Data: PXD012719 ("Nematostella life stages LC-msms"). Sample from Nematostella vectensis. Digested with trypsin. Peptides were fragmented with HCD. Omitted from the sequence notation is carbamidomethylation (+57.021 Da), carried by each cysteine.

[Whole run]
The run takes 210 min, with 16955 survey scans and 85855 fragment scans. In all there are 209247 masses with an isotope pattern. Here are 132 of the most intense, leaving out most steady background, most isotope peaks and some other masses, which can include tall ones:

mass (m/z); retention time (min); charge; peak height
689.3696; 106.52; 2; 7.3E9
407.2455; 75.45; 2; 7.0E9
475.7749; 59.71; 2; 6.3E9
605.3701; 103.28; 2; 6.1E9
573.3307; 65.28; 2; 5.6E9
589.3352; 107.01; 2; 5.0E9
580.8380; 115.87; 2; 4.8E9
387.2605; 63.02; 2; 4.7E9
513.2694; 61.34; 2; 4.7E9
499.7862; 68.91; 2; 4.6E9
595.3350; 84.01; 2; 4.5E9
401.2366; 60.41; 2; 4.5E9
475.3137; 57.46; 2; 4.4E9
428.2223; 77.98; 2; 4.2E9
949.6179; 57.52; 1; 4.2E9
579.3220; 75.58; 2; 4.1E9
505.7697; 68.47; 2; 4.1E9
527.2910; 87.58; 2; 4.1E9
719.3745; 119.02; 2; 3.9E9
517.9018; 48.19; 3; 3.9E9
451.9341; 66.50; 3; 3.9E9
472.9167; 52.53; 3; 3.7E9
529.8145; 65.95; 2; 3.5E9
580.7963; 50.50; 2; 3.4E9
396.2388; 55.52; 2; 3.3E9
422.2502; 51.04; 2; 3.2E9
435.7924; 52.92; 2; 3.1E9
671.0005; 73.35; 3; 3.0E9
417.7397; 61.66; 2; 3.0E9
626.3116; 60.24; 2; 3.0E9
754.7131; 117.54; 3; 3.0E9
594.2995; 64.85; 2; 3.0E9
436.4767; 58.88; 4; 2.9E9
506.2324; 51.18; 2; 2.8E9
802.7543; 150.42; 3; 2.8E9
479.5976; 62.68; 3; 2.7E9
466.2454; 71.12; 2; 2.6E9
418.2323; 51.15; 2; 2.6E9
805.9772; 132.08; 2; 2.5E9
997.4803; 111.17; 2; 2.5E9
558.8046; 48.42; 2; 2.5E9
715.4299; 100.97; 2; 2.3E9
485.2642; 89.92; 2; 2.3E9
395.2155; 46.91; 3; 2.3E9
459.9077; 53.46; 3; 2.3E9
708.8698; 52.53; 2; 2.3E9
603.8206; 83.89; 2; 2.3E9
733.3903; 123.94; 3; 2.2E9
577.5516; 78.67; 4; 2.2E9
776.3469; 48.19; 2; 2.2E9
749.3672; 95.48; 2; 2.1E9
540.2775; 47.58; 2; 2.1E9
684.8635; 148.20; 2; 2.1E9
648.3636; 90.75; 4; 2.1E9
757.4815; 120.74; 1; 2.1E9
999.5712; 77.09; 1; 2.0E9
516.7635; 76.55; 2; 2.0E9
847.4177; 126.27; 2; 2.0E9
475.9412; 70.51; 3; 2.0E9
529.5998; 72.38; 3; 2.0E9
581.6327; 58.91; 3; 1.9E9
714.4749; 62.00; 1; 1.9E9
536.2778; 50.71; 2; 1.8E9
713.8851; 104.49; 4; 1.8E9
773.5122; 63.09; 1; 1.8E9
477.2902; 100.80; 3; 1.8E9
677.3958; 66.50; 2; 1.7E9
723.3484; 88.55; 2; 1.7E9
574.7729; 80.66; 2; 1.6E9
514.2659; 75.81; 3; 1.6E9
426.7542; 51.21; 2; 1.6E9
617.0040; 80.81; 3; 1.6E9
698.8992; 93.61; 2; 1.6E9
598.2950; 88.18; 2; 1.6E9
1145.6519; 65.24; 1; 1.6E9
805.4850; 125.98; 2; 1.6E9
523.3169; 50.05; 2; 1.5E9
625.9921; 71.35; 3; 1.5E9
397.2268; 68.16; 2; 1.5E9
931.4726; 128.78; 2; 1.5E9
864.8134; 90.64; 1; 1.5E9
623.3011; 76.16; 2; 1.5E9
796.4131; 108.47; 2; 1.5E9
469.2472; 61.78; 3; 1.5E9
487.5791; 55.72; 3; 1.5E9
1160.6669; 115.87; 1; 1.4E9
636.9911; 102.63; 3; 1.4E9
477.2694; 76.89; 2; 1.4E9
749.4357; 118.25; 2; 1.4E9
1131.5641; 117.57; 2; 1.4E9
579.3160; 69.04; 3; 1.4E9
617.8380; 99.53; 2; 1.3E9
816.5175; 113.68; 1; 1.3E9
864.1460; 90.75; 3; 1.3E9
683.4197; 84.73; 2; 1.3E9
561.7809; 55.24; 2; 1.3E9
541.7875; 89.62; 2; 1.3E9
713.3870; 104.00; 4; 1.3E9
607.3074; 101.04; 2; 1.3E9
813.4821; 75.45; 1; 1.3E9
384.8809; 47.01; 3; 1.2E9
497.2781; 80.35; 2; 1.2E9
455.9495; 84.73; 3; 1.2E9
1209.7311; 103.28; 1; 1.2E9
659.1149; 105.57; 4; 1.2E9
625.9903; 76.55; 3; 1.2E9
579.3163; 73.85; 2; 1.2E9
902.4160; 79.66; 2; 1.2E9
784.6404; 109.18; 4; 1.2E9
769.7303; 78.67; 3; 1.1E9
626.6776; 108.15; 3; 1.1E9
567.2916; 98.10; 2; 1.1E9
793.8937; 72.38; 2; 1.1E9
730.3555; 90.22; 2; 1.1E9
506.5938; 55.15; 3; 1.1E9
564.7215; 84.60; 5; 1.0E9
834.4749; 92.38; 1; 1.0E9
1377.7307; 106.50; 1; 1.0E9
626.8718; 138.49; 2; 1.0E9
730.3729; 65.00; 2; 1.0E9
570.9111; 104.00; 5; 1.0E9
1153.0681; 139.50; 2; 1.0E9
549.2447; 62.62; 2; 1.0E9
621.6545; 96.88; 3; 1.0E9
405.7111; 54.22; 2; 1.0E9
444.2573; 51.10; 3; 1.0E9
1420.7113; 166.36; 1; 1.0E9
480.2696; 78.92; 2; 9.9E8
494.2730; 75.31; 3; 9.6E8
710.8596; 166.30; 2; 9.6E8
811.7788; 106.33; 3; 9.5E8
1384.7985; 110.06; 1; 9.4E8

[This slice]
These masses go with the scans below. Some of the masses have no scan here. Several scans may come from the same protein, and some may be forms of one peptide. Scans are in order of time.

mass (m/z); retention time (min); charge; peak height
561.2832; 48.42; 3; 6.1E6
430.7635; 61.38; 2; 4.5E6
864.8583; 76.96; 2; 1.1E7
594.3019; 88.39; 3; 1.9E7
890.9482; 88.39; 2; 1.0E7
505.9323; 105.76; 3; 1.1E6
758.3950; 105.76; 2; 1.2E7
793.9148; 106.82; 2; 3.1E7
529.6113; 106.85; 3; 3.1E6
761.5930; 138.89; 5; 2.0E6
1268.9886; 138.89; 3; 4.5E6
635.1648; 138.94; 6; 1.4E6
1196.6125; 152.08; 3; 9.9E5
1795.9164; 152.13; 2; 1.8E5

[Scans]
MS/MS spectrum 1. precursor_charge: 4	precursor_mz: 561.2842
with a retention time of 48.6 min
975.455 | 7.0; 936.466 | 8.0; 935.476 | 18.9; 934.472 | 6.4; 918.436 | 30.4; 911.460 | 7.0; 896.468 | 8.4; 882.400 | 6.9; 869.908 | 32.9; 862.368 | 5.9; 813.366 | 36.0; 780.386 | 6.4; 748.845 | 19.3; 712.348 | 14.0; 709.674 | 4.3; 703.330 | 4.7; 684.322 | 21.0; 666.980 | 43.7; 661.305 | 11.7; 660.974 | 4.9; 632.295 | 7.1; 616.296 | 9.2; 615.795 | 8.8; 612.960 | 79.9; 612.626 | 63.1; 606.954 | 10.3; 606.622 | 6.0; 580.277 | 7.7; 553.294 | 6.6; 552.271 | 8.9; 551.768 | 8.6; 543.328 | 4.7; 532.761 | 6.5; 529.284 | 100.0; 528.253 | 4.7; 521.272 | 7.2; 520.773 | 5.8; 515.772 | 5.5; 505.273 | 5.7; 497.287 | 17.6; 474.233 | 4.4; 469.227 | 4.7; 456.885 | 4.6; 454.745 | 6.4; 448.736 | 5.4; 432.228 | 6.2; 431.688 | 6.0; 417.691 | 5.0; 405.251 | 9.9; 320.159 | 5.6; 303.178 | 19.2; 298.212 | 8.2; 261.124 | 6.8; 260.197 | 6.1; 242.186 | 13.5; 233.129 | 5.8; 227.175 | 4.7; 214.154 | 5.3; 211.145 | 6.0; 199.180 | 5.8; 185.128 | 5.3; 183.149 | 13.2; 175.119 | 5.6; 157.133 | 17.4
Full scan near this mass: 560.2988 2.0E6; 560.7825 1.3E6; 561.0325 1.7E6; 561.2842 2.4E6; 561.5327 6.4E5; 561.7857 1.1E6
Matched peaks: 175.119 [y1]; 183.149 [int PL-CO]; 211.145 [int PL]; 233.129 [int YP-CO]; 242.186 [b2]; 261.124 [int YP]; 303.178 [y2]; 405.251 [b3]; 469.227 [int PLEE]; 528.253 [int QREN]; 551.768 [y9²⁺]; 552.271 [y9²⁺ 13C]; 580.277 [y14³⁺]; 612.626 [y15³⁺]; 612.960 [y15³⁺ 13C]; 615.795 [y10²⁺]; 616.296 [y10²⁺ 13C]; 632.295 [y5]; 666.980 [y16³⁺]; 684.322 [y11²⁺]; 703.330 [y6]; 709.674 [y17³⁺]; 748.845 [y12²⁺]; 813.366 [y13²⁺]; 869.908 [y14²⁺]; 918.436 [y15²⁺]
Peptide call: LKYPLEEHQRENAAEEQR via the M+2 peak
Estimated confidence: firm, 99%
Other candidates: none found

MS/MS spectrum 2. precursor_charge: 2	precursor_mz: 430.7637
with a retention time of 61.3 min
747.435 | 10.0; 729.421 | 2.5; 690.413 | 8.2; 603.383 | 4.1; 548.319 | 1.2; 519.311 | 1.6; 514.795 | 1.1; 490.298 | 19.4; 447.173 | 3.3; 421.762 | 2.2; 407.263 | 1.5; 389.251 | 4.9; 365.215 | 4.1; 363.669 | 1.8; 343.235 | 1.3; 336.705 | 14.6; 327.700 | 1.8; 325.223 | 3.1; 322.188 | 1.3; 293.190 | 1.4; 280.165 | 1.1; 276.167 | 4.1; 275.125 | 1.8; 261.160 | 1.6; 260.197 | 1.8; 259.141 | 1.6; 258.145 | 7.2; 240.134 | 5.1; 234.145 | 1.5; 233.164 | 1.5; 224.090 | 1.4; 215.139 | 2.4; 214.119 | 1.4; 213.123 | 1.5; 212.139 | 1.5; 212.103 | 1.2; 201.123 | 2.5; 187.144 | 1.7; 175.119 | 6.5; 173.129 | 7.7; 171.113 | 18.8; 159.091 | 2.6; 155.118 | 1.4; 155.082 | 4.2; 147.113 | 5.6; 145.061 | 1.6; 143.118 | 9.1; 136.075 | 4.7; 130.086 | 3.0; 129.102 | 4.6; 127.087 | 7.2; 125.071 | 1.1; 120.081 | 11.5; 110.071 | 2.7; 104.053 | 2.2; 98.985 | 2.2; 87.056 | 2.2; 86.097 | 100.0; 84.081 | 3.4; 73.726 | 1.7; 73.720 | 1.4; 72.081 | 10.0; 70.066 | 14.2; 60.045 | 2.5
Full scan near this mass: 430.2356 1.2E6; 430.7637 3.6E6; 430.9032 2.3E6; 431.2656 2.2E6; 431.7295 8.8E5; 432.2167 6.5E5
Matched peaks: 60.045 [S immonium]; 86.097 [L/I immonium]; 143.118 [a2]; 145.061 [int GS]; 171.113 [b2]; 173.129 [int SL-CO]; 175.119 [y1]; 187.144 [int LT-CO]; 201.123 [int SL]; 215.139 [int LT]; 240.134 [b3-H2O]; 258.145 [b3]; 259.141 [y2-NH3]; 276.167 [y2]; 293.190 [y5-H2O²⁺]; 336.705 [y6-H2O²⁺]; 365.215 [y7-H2O²⁺]; 389.251 [y3]; 421.762 [precursor-H2O²⁺]; 490.298 [y4]; 603.383 [y5]; 690.413 [y6]; 729.421 [y7-H2O]; 747.435 [y7]
Peptide call: LGSLTLTR
Estimated confidence: firm, 99%
Other candidates: none found

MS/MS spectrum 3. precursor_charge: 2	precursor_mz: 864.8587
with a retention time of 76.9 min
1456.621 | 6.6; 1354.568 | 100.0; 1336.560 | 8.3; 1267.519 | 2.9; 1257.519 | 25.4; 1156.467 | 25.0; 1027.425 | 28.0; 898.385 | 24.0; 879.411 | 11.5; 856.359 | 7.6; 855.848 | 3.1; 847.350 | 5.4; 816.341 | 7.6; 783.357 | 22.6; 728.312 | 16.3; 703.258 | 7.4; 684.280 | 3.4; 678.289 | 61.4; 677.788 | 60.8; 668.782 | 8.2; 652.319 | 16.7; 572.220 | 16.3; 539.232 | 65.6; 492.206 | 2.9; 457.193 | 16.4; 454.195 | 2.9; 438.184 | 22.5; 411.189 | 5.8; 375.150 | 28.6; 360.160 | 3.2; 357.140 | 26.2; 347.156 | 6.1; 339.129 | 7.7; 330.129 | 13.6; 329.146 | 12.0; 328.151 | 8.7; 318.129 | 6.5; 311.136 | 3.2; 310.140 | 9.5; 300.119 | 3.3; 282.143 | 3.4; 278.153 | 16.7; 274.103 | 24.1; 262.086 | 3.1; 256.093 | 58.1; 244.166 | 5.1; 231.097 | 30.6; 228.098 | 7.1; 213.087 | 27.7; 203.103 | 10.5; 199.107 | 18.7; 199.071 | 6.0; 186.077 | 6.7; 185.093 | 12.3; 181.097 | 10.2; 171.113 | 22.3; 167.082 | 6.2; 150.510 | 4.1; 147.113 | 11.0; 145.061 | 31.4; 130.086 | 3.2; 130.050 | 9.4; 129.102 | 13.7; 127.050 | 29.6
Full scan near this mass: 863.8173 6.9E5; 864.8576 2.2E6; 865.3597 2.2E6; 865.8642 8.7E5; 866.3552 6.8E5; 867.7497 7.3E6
Matched peaks: 127.050 [b2-H2O]; 129.102 [y1-H2O]; 130.086 [y1-NH3]; 145.061 [b2]; 147.113 [y1]; 171.113 [int TP-CO]; 181.097 [int TP-H2O]; 199.107 [int TP]; 203.103 [int ET-CO]; 213.087 [int ET-H2O]; 231.097 [int ET]; 256.093 [b3-H2O]; 262.086 [int TC]; 274.103 [b3]; 278.153 [y2]; 300.119 [int SET-H2O]; 310.140 [int ETP-H2O]; 318.129 [int SET]; 328.151 [int ETP]; 347.156 [a4]; 357.140 [b4-H2O]; 360.160 [int DMI]; 375.150 [b4]; 438.184 [y3]; 454.195 [b5-H2O]; 457.193 [int PTEE]; 539.232 [y4]; 572.220 [int PTEED]; 652.319 [y5]; 668.782 [y11-H2O²⁺]; 677.788 [y11²⁺]; 678.289 [y11²⁺ 13C]; 684.280 [b7-H2O]; 703.258 [int PTEEDM]; 728.312 [y12²⁺]; 783.357 [y6]; 855.848 [precursor-H2O²⁺]; 898.385 [y7]; 1027.425 [y8]; 1156.467 [y9]; 1257.519 [y10]; 1336.560 [y11-H2O]; 1354.568 [y11]
Peptide call: GSETPTEEDMITCMK
Estimated confidence: firm, 99%
Other candidates: none found

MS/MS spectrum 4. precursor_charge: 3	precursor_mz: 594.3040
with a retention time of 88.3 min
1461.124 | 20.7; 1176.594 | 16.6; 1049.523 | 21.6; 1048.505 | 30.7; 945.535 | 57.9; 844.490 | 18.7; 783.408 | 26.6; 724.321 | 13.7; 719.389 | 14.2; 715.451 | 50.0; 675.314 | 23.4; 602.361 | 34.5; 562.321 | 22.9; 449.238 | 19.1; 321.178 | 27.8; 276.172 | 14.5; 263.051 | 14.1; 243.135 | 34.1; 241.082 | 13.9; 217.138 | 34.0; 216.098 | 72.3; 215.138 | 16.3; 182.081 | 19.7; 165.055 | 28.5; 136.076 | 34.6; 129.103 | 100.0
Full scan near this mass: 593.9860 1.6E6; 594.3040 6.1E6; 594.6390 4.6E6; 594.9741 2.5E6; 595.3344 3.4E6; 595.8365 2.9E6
Matched peaks: 129.103 [y1-H2O]; 216.098 [b2]; 321.178 [y3]; 449.238 [y4]; 562.321 [y5]; 783.408 [y13²⁺]
Peptide call: SQELFKELDEIQSSK
Estimated confidence: good, 90%
Other candidates: none found

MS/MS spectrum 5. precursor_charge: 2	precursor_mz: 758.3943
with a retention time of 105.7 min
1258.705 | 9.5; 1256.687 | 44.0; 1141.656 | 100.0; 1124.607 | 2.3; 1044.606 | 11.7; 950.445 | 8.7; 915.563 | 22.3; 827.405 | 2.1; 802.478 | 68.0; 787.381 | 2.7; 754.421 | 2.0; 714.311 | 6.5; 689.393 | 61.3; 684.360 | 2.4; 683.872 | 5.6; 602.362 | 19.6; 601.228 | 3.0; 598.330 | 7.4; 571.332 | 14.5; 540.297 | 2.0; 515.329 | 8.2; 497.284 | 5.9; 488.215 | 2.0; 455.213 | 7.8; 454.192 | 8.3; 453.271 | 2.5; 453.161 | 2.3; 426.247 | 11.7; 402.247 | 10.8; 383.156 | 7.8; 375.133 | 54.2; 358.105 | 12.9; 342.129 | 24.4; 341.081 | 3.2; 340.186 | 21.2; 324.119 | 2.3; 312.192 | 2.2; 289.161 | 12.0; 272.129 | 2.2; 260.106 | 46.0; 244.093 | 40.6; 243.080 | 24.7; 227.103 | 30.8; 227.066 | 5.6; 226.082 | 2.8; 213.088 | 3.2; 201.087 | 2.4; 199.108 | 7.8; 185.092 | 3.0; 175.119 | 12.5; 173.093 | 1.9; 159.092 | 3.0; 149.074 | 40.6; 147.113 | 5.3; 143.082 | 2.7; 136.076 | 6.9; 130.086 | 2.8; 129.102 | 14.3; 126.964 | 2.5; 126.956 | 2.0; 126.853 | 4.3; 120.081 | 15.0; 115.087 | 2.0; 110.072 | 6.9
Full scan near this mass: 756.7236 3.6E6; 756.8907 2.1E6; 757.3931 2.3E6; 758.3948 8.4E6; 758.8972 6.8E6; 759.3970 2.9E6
Matched peaks: 175.119 [y1]; 185.092 [int DP-CO]; 199.108 [int PE-CO]; 213.088 [int DP]; 227.103 [int PE]; 243.080 [b2-NH3]; 244.093 [int QD]; 260.106 [b2]; 289.161 [y2]; 324.119 [int DPE-H2O]; 340.186 [int PEI]; 342.129 [int DPE]; 358.105 [b3-NH3]; 375.133 [b3]; 402.247 [y3]; 453.271 [int PEIL]; 455.213 [int DPEI]; 515.329 [y4]; 571.332 [y10²⁺]; 601.228 [b5]; 602.362 [y5]; 683.872 [y12-H2O²⁺]; 684.360 [y12-NH3²⁺]; 689.393 [y6]; 714.311 [b6]; 802.478 [y7]; 915.563 [y8]; 1044.606 [y9]; 1141.656 [y10]; 1256.687 [y11]
Peptide call: MQDPEILSSIINR
Estimated confidence: firm, 99%
Other candidates: none found

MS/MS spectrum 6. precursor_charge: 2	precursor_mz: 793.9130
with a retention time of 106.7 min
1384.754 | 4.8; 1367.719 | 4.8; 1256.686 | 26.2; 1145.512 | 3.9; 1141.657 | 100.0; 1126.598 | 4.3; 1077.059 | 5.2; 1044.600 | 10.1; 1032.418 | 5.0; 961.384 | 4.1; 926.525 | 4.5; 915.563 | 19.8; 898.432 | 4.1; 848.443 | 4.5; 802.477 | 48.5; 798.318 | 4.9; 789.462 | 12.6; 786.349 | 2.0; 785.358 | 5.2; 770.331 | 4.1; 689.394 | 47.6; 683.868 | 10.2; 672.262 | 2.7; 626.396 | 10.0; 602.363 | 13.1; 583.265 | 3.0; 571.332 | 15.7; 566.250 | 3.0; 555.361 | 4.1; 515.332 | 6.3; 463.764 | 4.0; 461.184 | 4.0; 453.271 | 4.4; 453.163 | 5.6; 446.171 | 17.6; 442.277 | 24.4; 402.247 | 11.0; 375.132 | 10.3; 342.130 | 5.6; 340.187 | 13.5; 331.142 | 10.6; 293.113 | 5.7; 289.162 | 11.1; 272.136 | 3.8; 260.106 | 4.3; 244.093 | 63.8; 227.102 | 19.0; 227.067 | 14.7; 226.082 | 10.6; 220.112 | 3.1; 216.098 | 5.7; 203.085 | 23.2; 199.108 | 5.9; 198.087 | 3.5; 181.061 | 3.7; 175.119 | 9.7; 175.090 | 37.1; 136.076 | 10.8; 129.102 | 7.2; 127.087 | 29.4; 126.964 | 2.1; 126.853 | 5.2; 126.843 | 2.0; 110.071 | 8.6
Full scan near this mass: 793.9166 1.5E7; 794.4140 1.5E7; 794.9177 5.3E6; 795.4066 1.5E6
Relative to scan 5, this peptide measures about 71.04 Da heavier. The peaks in common include that scan's y5, y6, y7, y8, y9, y10, y10²⁺ and y11. Shifted by that mass: scan 5's b2 to 331.142 (b3 here), b3 to 446.171 (b4 here), b5 to 672.262 (b6 here), b6 to 785.358 (b7 here).
Matched peaks: 175.090 [a2]; 175.119 [y1]; 199.108 [int PE-CO]; 203.085 [b2]; 216.098 [int QD-CO]; 227.102 [int PE]; 244.093 [int QD]; 260.106 [int MQ]; 272.136 [y2-NH3]; 289.162 [y2]; 331.142 [b3]; 340.187 [int PEI]; 342.130 [int DPE]; 375.132 [int MQD]; 402.247 [y3]; 446.171 [b4]; 453.271 [int PEIL]; 515.332 [y4]; 571.332 [y10²⁺]; 602.363 [y5]; 672.262 [b6]; 683.868 [y12-H2O²⁺]; 689.394 [y6]; 785.358 [b7]; 802.477 [y7]; 898.432 [b8]; 915.563 [y8]; 1044.600 [y9]; 1141.657 [y10]; 1256.686 [y11]; 1367.719 [y12-NH3]; 1384.754 [y12]
Peptide call: AMQDPEILSSIINR
Estimated confidence: firm, 99%
Other candidates: none found

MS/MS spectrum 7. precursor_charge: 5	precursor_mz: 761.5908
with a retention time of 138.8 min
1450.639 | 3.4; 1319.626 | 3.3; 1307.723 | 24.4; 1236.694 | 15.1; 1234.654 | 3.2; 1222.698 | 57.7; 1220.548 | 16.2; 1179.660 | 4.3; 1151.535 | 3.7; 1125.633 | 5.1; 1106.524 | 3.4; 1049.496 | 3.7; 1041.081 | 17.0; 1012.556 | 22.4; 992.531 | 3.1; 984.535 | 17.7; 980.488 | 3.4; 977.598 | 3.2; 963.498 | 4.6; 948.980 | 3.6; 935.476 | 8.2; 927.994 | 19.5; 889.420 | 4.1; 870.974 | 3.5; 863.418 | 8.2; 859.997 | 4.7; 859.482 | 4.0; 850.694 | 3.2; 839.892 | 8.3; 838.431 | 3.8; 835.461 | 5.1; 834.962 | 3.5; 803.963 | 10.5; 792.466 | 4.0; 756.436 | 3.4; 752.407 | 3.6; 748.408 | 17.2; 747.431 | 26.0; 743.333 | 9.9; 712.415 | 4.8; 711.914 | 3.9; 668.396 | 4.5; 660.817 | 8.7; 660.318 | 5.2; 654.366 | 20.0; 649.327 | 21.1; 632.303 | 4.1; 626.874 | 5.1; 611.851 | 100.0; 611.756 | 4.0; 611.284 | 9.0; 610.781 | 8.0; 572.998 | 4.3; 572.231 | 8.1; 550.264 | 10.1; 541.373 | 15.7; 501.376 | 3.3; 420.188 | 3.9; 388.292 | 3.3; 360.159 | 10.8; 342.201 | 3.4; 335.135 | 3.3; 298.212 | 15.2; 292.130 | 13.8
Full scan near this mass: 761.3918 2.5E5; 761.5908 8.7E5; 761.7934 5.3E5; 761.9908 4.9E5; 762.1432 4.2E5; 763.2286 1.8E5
Matched peaks: 292.130 [int YQ]; 298.212 [int ALL]; 335.135 [int GNY]; 360.159 [int MLD]; 541.373 [y5]; 550.264 [b5]; 610.781 [b12²⁺]; 611.284 [b12²⁺ 13C]; 611.851 [y11²⁺]; 632.303 [b6-NH3]; 649.327 [b6]; 660.318 [b13²⁺]; 668.396 [y12²⁺]; 711.914 [y13²⁺]; 712.415 [y13²⁺ 13C]; 747.431 [y14²⁺]; 748.408 [b7]; 792.466 [y7]; 803.963 [y15²⁺]; 839.892 [b16²⁺]; 859.482 [y16-H2O²⁺]; 863.418 [b8]; 889.420 [b17²⁺]; 1012.556 [y9]; 1049.496 [b10]; 1106.524 [b11]; 1125.633 [y10]; 1220.548 [b12]; 1222.698 [y11]; 1234.654 [y22-NH3²⁺]; 1319.626 [b13]; 1450.639 [b14]
Peptide call: SKGNYVVDADGNVMLDVYQQ(deam)IASIPLGYNHPALLK
Estimated confidence: speculative, 35%
Other candidates: SKGNYVVDADGNVMLDVYQ(deam)QIASIPLGYNHPALLK (speculative, 30%); SKGNYVVDADGNVMLDVYQQIASIPLGYNHPALLK via the M+1 peak (speculative, 25%)
Deamidation and a 13C precursor both add about 1 Da.

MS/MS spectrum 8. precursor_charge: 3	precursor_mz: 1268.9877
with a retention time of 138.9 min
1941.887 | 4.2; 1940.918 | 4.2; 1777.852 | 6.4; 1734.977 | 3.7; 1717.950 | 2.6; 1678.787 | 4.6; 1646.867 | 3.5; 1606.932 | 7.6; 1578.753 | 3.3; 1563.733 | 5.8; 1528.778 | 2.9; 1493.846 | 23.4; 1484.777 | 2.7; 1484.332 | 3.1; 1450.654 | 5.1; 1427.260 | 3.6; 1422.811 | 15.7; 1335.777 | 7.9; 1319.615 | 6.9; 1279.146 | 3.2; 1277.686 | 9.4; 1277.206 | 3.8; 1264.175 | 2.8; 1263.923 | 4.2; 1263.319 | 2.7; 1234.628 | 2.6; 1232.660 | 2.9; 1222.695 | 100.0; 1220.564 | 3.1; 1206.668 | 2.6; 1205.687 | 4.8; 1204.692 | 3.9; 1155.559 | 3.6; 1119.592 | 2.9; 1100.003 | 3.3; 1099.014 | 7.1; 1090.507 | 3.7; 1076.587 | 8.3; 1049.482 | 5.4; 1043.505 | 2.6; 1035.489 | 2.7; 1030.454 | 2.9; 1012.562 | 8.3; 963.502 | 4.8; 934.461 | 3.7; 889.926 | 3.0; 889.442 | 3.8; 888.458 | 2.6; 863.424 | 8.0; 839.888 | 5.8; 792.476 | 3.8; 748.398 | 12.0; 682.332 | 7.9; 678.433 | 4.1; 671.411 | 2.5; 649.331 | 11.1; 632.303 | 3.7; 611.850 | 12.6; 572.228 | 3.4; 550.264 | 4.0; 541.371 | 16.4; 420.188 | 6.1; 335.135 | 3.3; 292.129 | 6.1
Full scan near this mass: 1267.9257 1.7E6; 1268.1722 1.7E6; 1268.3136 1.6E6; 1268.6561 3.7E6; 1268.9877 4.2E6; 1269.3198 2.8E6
Matched peaks: 292.129 [int YQ]; 335.135 [int GNY]; 420.188 [int YQQ]; 541.371 [y5]; 550.264 [b5]; 611.850 [y11²⁺]; 632.303 [b6-NH3]; 649.331 [b6]; 678.433 [y6]; 682.332 [int PLGYNH]; 748.398 [b7]; 792.476 [y7]; 839.888 [b16²⁺]; 863.424 [b8]; 889.442 [b17²⁺]; 934.461 [b9]; 1012.562 [y9]; 1049.482 [b10]; 1090.507 [b20-NH3²⁺]; 1099.014 [b20²⁺]; 1155.559 [b21²⁺]; 1205.687 [y11-NH3]; 1220.564 [b12]; 1222.695 [y11]; 1319.615 [b13]; 1335.777 [y12]; 1422.811 [y13]; 1450.654 [b14]; 1493.846 [y14]; 1563.733 [b15]; 1606.932 [y15]; 1678.787 [b16]; 1717.950 [y16-NH3]; 1734.977 [y16]; 1777.852 [b17]; 1940.918 [b18]
Peptide call: SKGNYVVDADGNVMLDVYQQIASIPLGYNHPALLK via the M+2 peak
Estimated confidence: firm, 98%
Other candidates: none found

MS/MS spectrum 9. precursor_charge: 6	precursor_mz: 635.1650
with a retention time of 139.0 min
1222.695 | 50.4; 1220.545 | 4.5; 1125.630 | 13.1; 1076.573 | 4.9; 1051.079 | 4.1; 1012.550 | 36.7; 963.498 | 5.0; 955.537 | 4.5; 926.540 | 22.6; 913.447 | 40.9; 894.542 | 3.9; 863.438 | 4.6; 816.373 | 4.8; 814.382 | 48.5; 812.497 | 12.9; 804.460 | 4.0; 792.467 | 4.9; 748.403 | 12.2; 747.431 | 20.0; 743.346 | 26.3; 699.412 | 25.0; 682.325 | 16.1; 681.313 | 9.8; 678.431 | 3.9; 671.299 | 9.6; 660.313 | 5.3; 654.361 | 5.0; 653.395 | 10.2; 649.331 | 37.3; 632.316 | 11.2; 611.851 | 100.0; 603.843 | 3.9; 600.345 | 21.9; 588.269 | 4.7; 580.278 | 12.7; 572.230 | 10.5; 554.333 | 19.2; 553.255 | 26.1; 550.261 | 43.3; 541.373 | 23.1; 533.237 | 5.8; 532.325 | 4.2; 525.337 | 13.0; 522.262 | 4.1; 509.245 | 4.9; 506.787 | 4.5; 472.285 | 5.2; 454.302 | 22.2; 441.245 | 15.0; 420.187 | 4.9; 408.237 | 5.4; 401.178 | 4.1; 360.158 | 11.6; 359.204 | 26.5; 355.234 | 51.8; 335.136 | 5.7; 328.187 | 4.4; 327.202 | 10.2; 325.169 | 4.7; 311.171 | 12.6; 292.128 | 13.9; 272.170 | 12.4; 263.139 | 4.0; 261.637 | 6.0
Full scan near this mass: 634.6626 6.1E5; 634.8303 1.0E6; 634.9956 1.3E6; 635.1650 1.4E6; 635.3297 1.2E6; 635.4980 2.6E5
Matched peaks: 263.139 [int YV]; 292.128 [int YQ]; 325.169 [b6²⁺]; 328.187 [int LDV]; 335.136 [int GNY]; 360.158 [int MLD]; 408.237 [y11³⁺]; 420.187 [int YQQ]; 441.245 [int QQIA]; 506.787 [y9²⁺]; 533.237 [b5-NH3]; 541.373 [y5]; 550.261 [b5]; 611.851 [y11²⁺]; 632.316 [b6-NH3]; 649.331 [b6]; 660.313 [b13²⁺]; 678.431 [y6]; 747.431 [y14²⁺]; 748.403 [b7]; 792.467 [y7]; 863.438 [b8]; 955.537 [y8]; 1012.550 [y9]; 1125.630 [y10]; 1220.545 [b12]; 1222.695 [y11]
Peptide call: SKGNYVVDADGNVMLDVYQQIASIPLGYNHPALLK via the M+3 peak
Estimated confidence: good, 85%
Other candidates: none found

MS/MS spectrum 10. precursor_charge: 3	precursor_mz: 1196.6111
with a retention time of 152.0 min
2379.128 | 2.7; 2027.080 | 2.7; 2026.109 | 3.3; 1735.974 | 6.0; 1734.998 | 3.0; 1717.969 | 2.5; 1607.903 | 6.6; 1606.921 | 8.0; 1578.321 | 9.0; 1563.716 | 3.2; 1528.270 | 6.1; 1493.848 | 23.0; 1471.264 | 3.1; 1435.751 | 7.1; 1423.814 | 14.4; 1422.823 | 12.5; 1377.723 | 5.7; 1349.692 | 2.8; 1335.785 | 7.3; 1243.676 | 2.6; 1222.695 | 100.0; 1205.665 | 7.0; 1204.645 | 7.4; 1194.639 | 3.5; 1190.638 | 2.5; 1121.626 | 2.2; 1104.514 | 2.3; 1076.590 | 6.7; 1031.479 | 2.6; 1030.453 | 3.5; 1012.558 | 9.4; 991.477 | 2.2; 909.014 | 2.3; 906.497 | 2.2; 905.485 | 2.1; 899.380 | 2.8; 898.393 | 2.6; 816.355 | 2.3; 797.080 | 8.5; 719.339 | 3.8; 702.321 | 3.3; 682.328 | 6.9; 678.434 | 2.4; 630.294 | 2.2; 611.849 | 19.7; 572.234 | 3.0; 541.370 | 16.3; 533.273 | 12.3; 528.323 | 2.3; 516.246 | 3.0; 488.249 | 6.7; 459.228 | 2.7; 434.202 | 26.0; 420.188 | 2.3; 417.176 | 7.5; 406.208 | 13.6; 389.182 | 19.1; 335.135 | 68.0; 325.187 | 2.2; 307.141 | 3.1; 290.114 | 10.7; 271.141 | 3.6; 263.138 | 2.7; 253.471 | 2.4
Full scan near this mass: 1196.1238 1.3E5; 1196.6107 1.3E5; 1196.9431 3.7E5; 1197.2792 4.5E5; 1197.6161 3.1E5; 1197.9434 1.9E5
Matched peaks: 263.138 [int YV]; 271.141 [int GNV]; 307.141 [a3]; 335.135 [b3]; 406.208 [a4]; 417.176 [b4-NH3]; 420.188 [int YQQ]; 434.202 [b4]; 459.228 [int VMLD]; 516.246 [b5-NH3]; 533.273 [b5]; 541.370 [y5]; 611.849 [y11²⁺]; 630.294 [b6-H2O]; 678.434 [y6]; 682.328 [int PLGYNH]; 702.321 [b7-NH3]; 719.339 [b7]; 816.355 [b8-H2O]; 1012.558 [y9]; 1104.514 [b11]; 1205.665 [y11-NH3]; 1222.695 [y11]; 1335.785 [y12]; 1377.723 [y25²⁺]; 1422.823 [y13]; 1423.814 [y13 13C]; 1493.848 [y14]; 1528.270 [y28²⁺]; 1606.921 [y15]; 1717.969 [y16-NH3]; 1734.998 [y16]; 2026.109 [y18]
Peptide call: GNYVVDADGNVMLDVYQQIASIPLGYNHPALLK
Estimated confidence: firm, 99%
Other candidates: none found

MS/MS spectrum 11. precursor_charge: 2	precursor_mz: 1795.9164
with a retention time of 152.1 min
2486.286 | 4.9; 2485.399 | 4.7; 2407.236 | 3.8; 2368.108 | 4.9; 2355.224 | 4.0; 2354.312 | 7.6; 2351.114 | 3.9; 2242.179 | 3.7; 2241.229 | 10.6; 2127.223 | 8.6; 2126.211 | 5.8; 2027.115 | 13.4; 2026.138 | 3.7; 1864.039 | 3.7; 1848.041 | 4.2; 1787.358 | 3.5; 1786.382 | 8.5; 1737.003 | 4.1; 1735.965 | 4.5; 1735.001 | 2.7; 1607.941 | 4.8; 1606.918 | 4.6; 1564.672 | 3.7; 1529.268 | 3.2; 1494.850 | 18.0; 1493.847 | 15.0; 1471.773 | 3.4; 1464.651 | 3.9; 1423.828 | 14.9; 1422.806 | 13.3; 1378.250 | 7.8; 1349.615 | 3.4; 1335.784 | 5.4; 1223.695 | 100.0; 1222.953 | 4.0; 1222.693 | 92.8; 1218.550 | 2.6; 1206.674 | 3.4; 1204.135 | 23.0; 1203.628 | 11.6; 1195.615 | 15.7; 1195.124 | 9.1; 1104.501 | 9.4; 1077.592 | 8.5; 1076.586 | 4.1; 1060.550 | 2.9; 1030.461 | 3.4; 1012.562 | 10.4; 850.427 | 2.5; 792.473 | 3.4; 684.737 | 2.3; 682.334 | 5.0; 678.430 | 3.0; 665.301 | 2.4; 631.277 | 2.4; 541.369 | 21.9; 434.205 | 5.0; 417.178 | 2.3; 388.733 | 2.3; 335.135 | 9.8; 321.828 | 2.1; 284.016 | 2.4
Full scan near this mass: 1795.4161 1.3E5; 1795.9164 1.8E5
Matched peaks: 335.135 [b3]; 417.178 [b4-NH3]; 434.205 [b4]; 541.369 [y5]; 631.277 [b6-NH3]; 678.430 [y6]; 682.334 [int PLGYNH]; 792.473 [y7]; 1012.562 [y9]; 1104.501 [b11]; 1222.693 [y11]; 1223.695 [y11 13C]; 1335.784 [y12]; 1378.250 [y25²⁺]; 1422.806 [y13]; 1493.847 [y14]; 1494.850 [y14 13C]; 1606.918 [y15]; 1735.965 [y16]; 1786.382 [precursor-NH3²⁺]; 1864.039 [y17]; 2027.115 [y18]; 2241.229 [y20]; 2354.312 [y21]
Peptide call: GNYVVDADGNVMLDVYQQ(deam)IASIPLGYNHPALLK via the M+2 peak
Estimated confidence: tentative, 40%
Other candidates: GNYVVDADGNVMLDVYQ(deam)QIASIPLGYNHPALLK via the M+2 peak (speculative, 30%); GNYVVDADGNVMLDVYQQIASIPLGYNHPALLK via the M+3 peak (speculative, 15%)
Deamidation and a 13C precursor both add about 1 Da.

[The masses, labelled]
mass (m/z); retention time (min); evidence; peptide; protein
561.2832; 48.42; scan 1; LKYPLEEHQRENAAEEQR via the M+2 peak; (S)-3-amino-2-methylpropionate transaminase (A7SPT6)
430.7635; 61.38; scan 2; LGSLTLTR; (S)-3-amino-2-methylpropionate transaminase (A7SPT6)
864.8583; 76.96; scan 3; GSETPTEEDMITCMK; (S)-3-amino-2-methylpropionate transaminase (A7SPT6)
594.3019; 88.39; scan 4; SQELFKELDEIQSSK; (S)-3-amino-2-methylpropionate transaminase (A7SPT6)
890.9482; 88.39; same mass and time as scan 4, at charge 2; SQELFKELDEIQSSK; (S)-3-amino-2-methylpropionate transaminase (A7SPT6)
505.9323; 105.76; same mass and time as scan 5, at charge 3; MQDPEILSSIINR; (S)-3-amino-2-methylpropionate transaminase (A7SPT6)
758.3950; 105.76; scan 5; MQDPEILSSIINR; (S)-3-amino-2-methylpropionate transaminase (A7SPT6)
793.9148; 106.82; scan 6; AMQDPEILSSIINR; (S)-3-amino-2-methylpropionate transaminase (A7SPT6)
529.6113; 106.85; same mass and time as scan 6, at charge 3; AMQDPEILSSIINR; (S)-3-amino-2-methylpropionate transaminase (A7SPT6)
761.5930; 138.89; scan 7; SKGNYVVDADGNVMLDVYQQ(deam)IASIPLGYNHPALLK (uncertain); (S)-3-amino-2-methylpropionate transaminase (A7SPT6)
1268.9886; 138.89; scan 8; SKGNYVVDADGNVMLDVYQQIASIPLGYNHPALLK via the M+2 peak; (S)-3-amino-2-methylpropionate transaminase (A7SPT6)
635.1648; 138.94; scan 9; SKGNYVVDADGNVMLDVYQQIASIPLGYNHPALLK via the M+3 peak; (S)-3-amino-2-methylpropionate transaminase (A7SPT6)
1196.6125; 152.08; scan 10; GNYVVDADGNVMLDVYQQIASIPLGYNHPALLK; (S)-3-amino-2-methylpropionate transaminase (A7SPT6)
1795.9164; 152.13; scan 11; GNYVVDADGNVMLDVYQQ(deam)IASIPLGYNHPALLK via the M+2 peak (uncertain); (S)-3-amino-2-methylpropionate transaminase (A7SPT6)

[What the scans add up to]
- Scans 1, 2, 3, 4, 5, 6, 7, 8, 9, 10 and 11: 8 peptides of (S)-3-amino-2-methylpropionate transaminase (NEMVEDRAFT_v1g227385, A7SPT6). These scans cover residues 10-24, 35-83, 140-154, 177-184 and 206-223 of its 463 residues.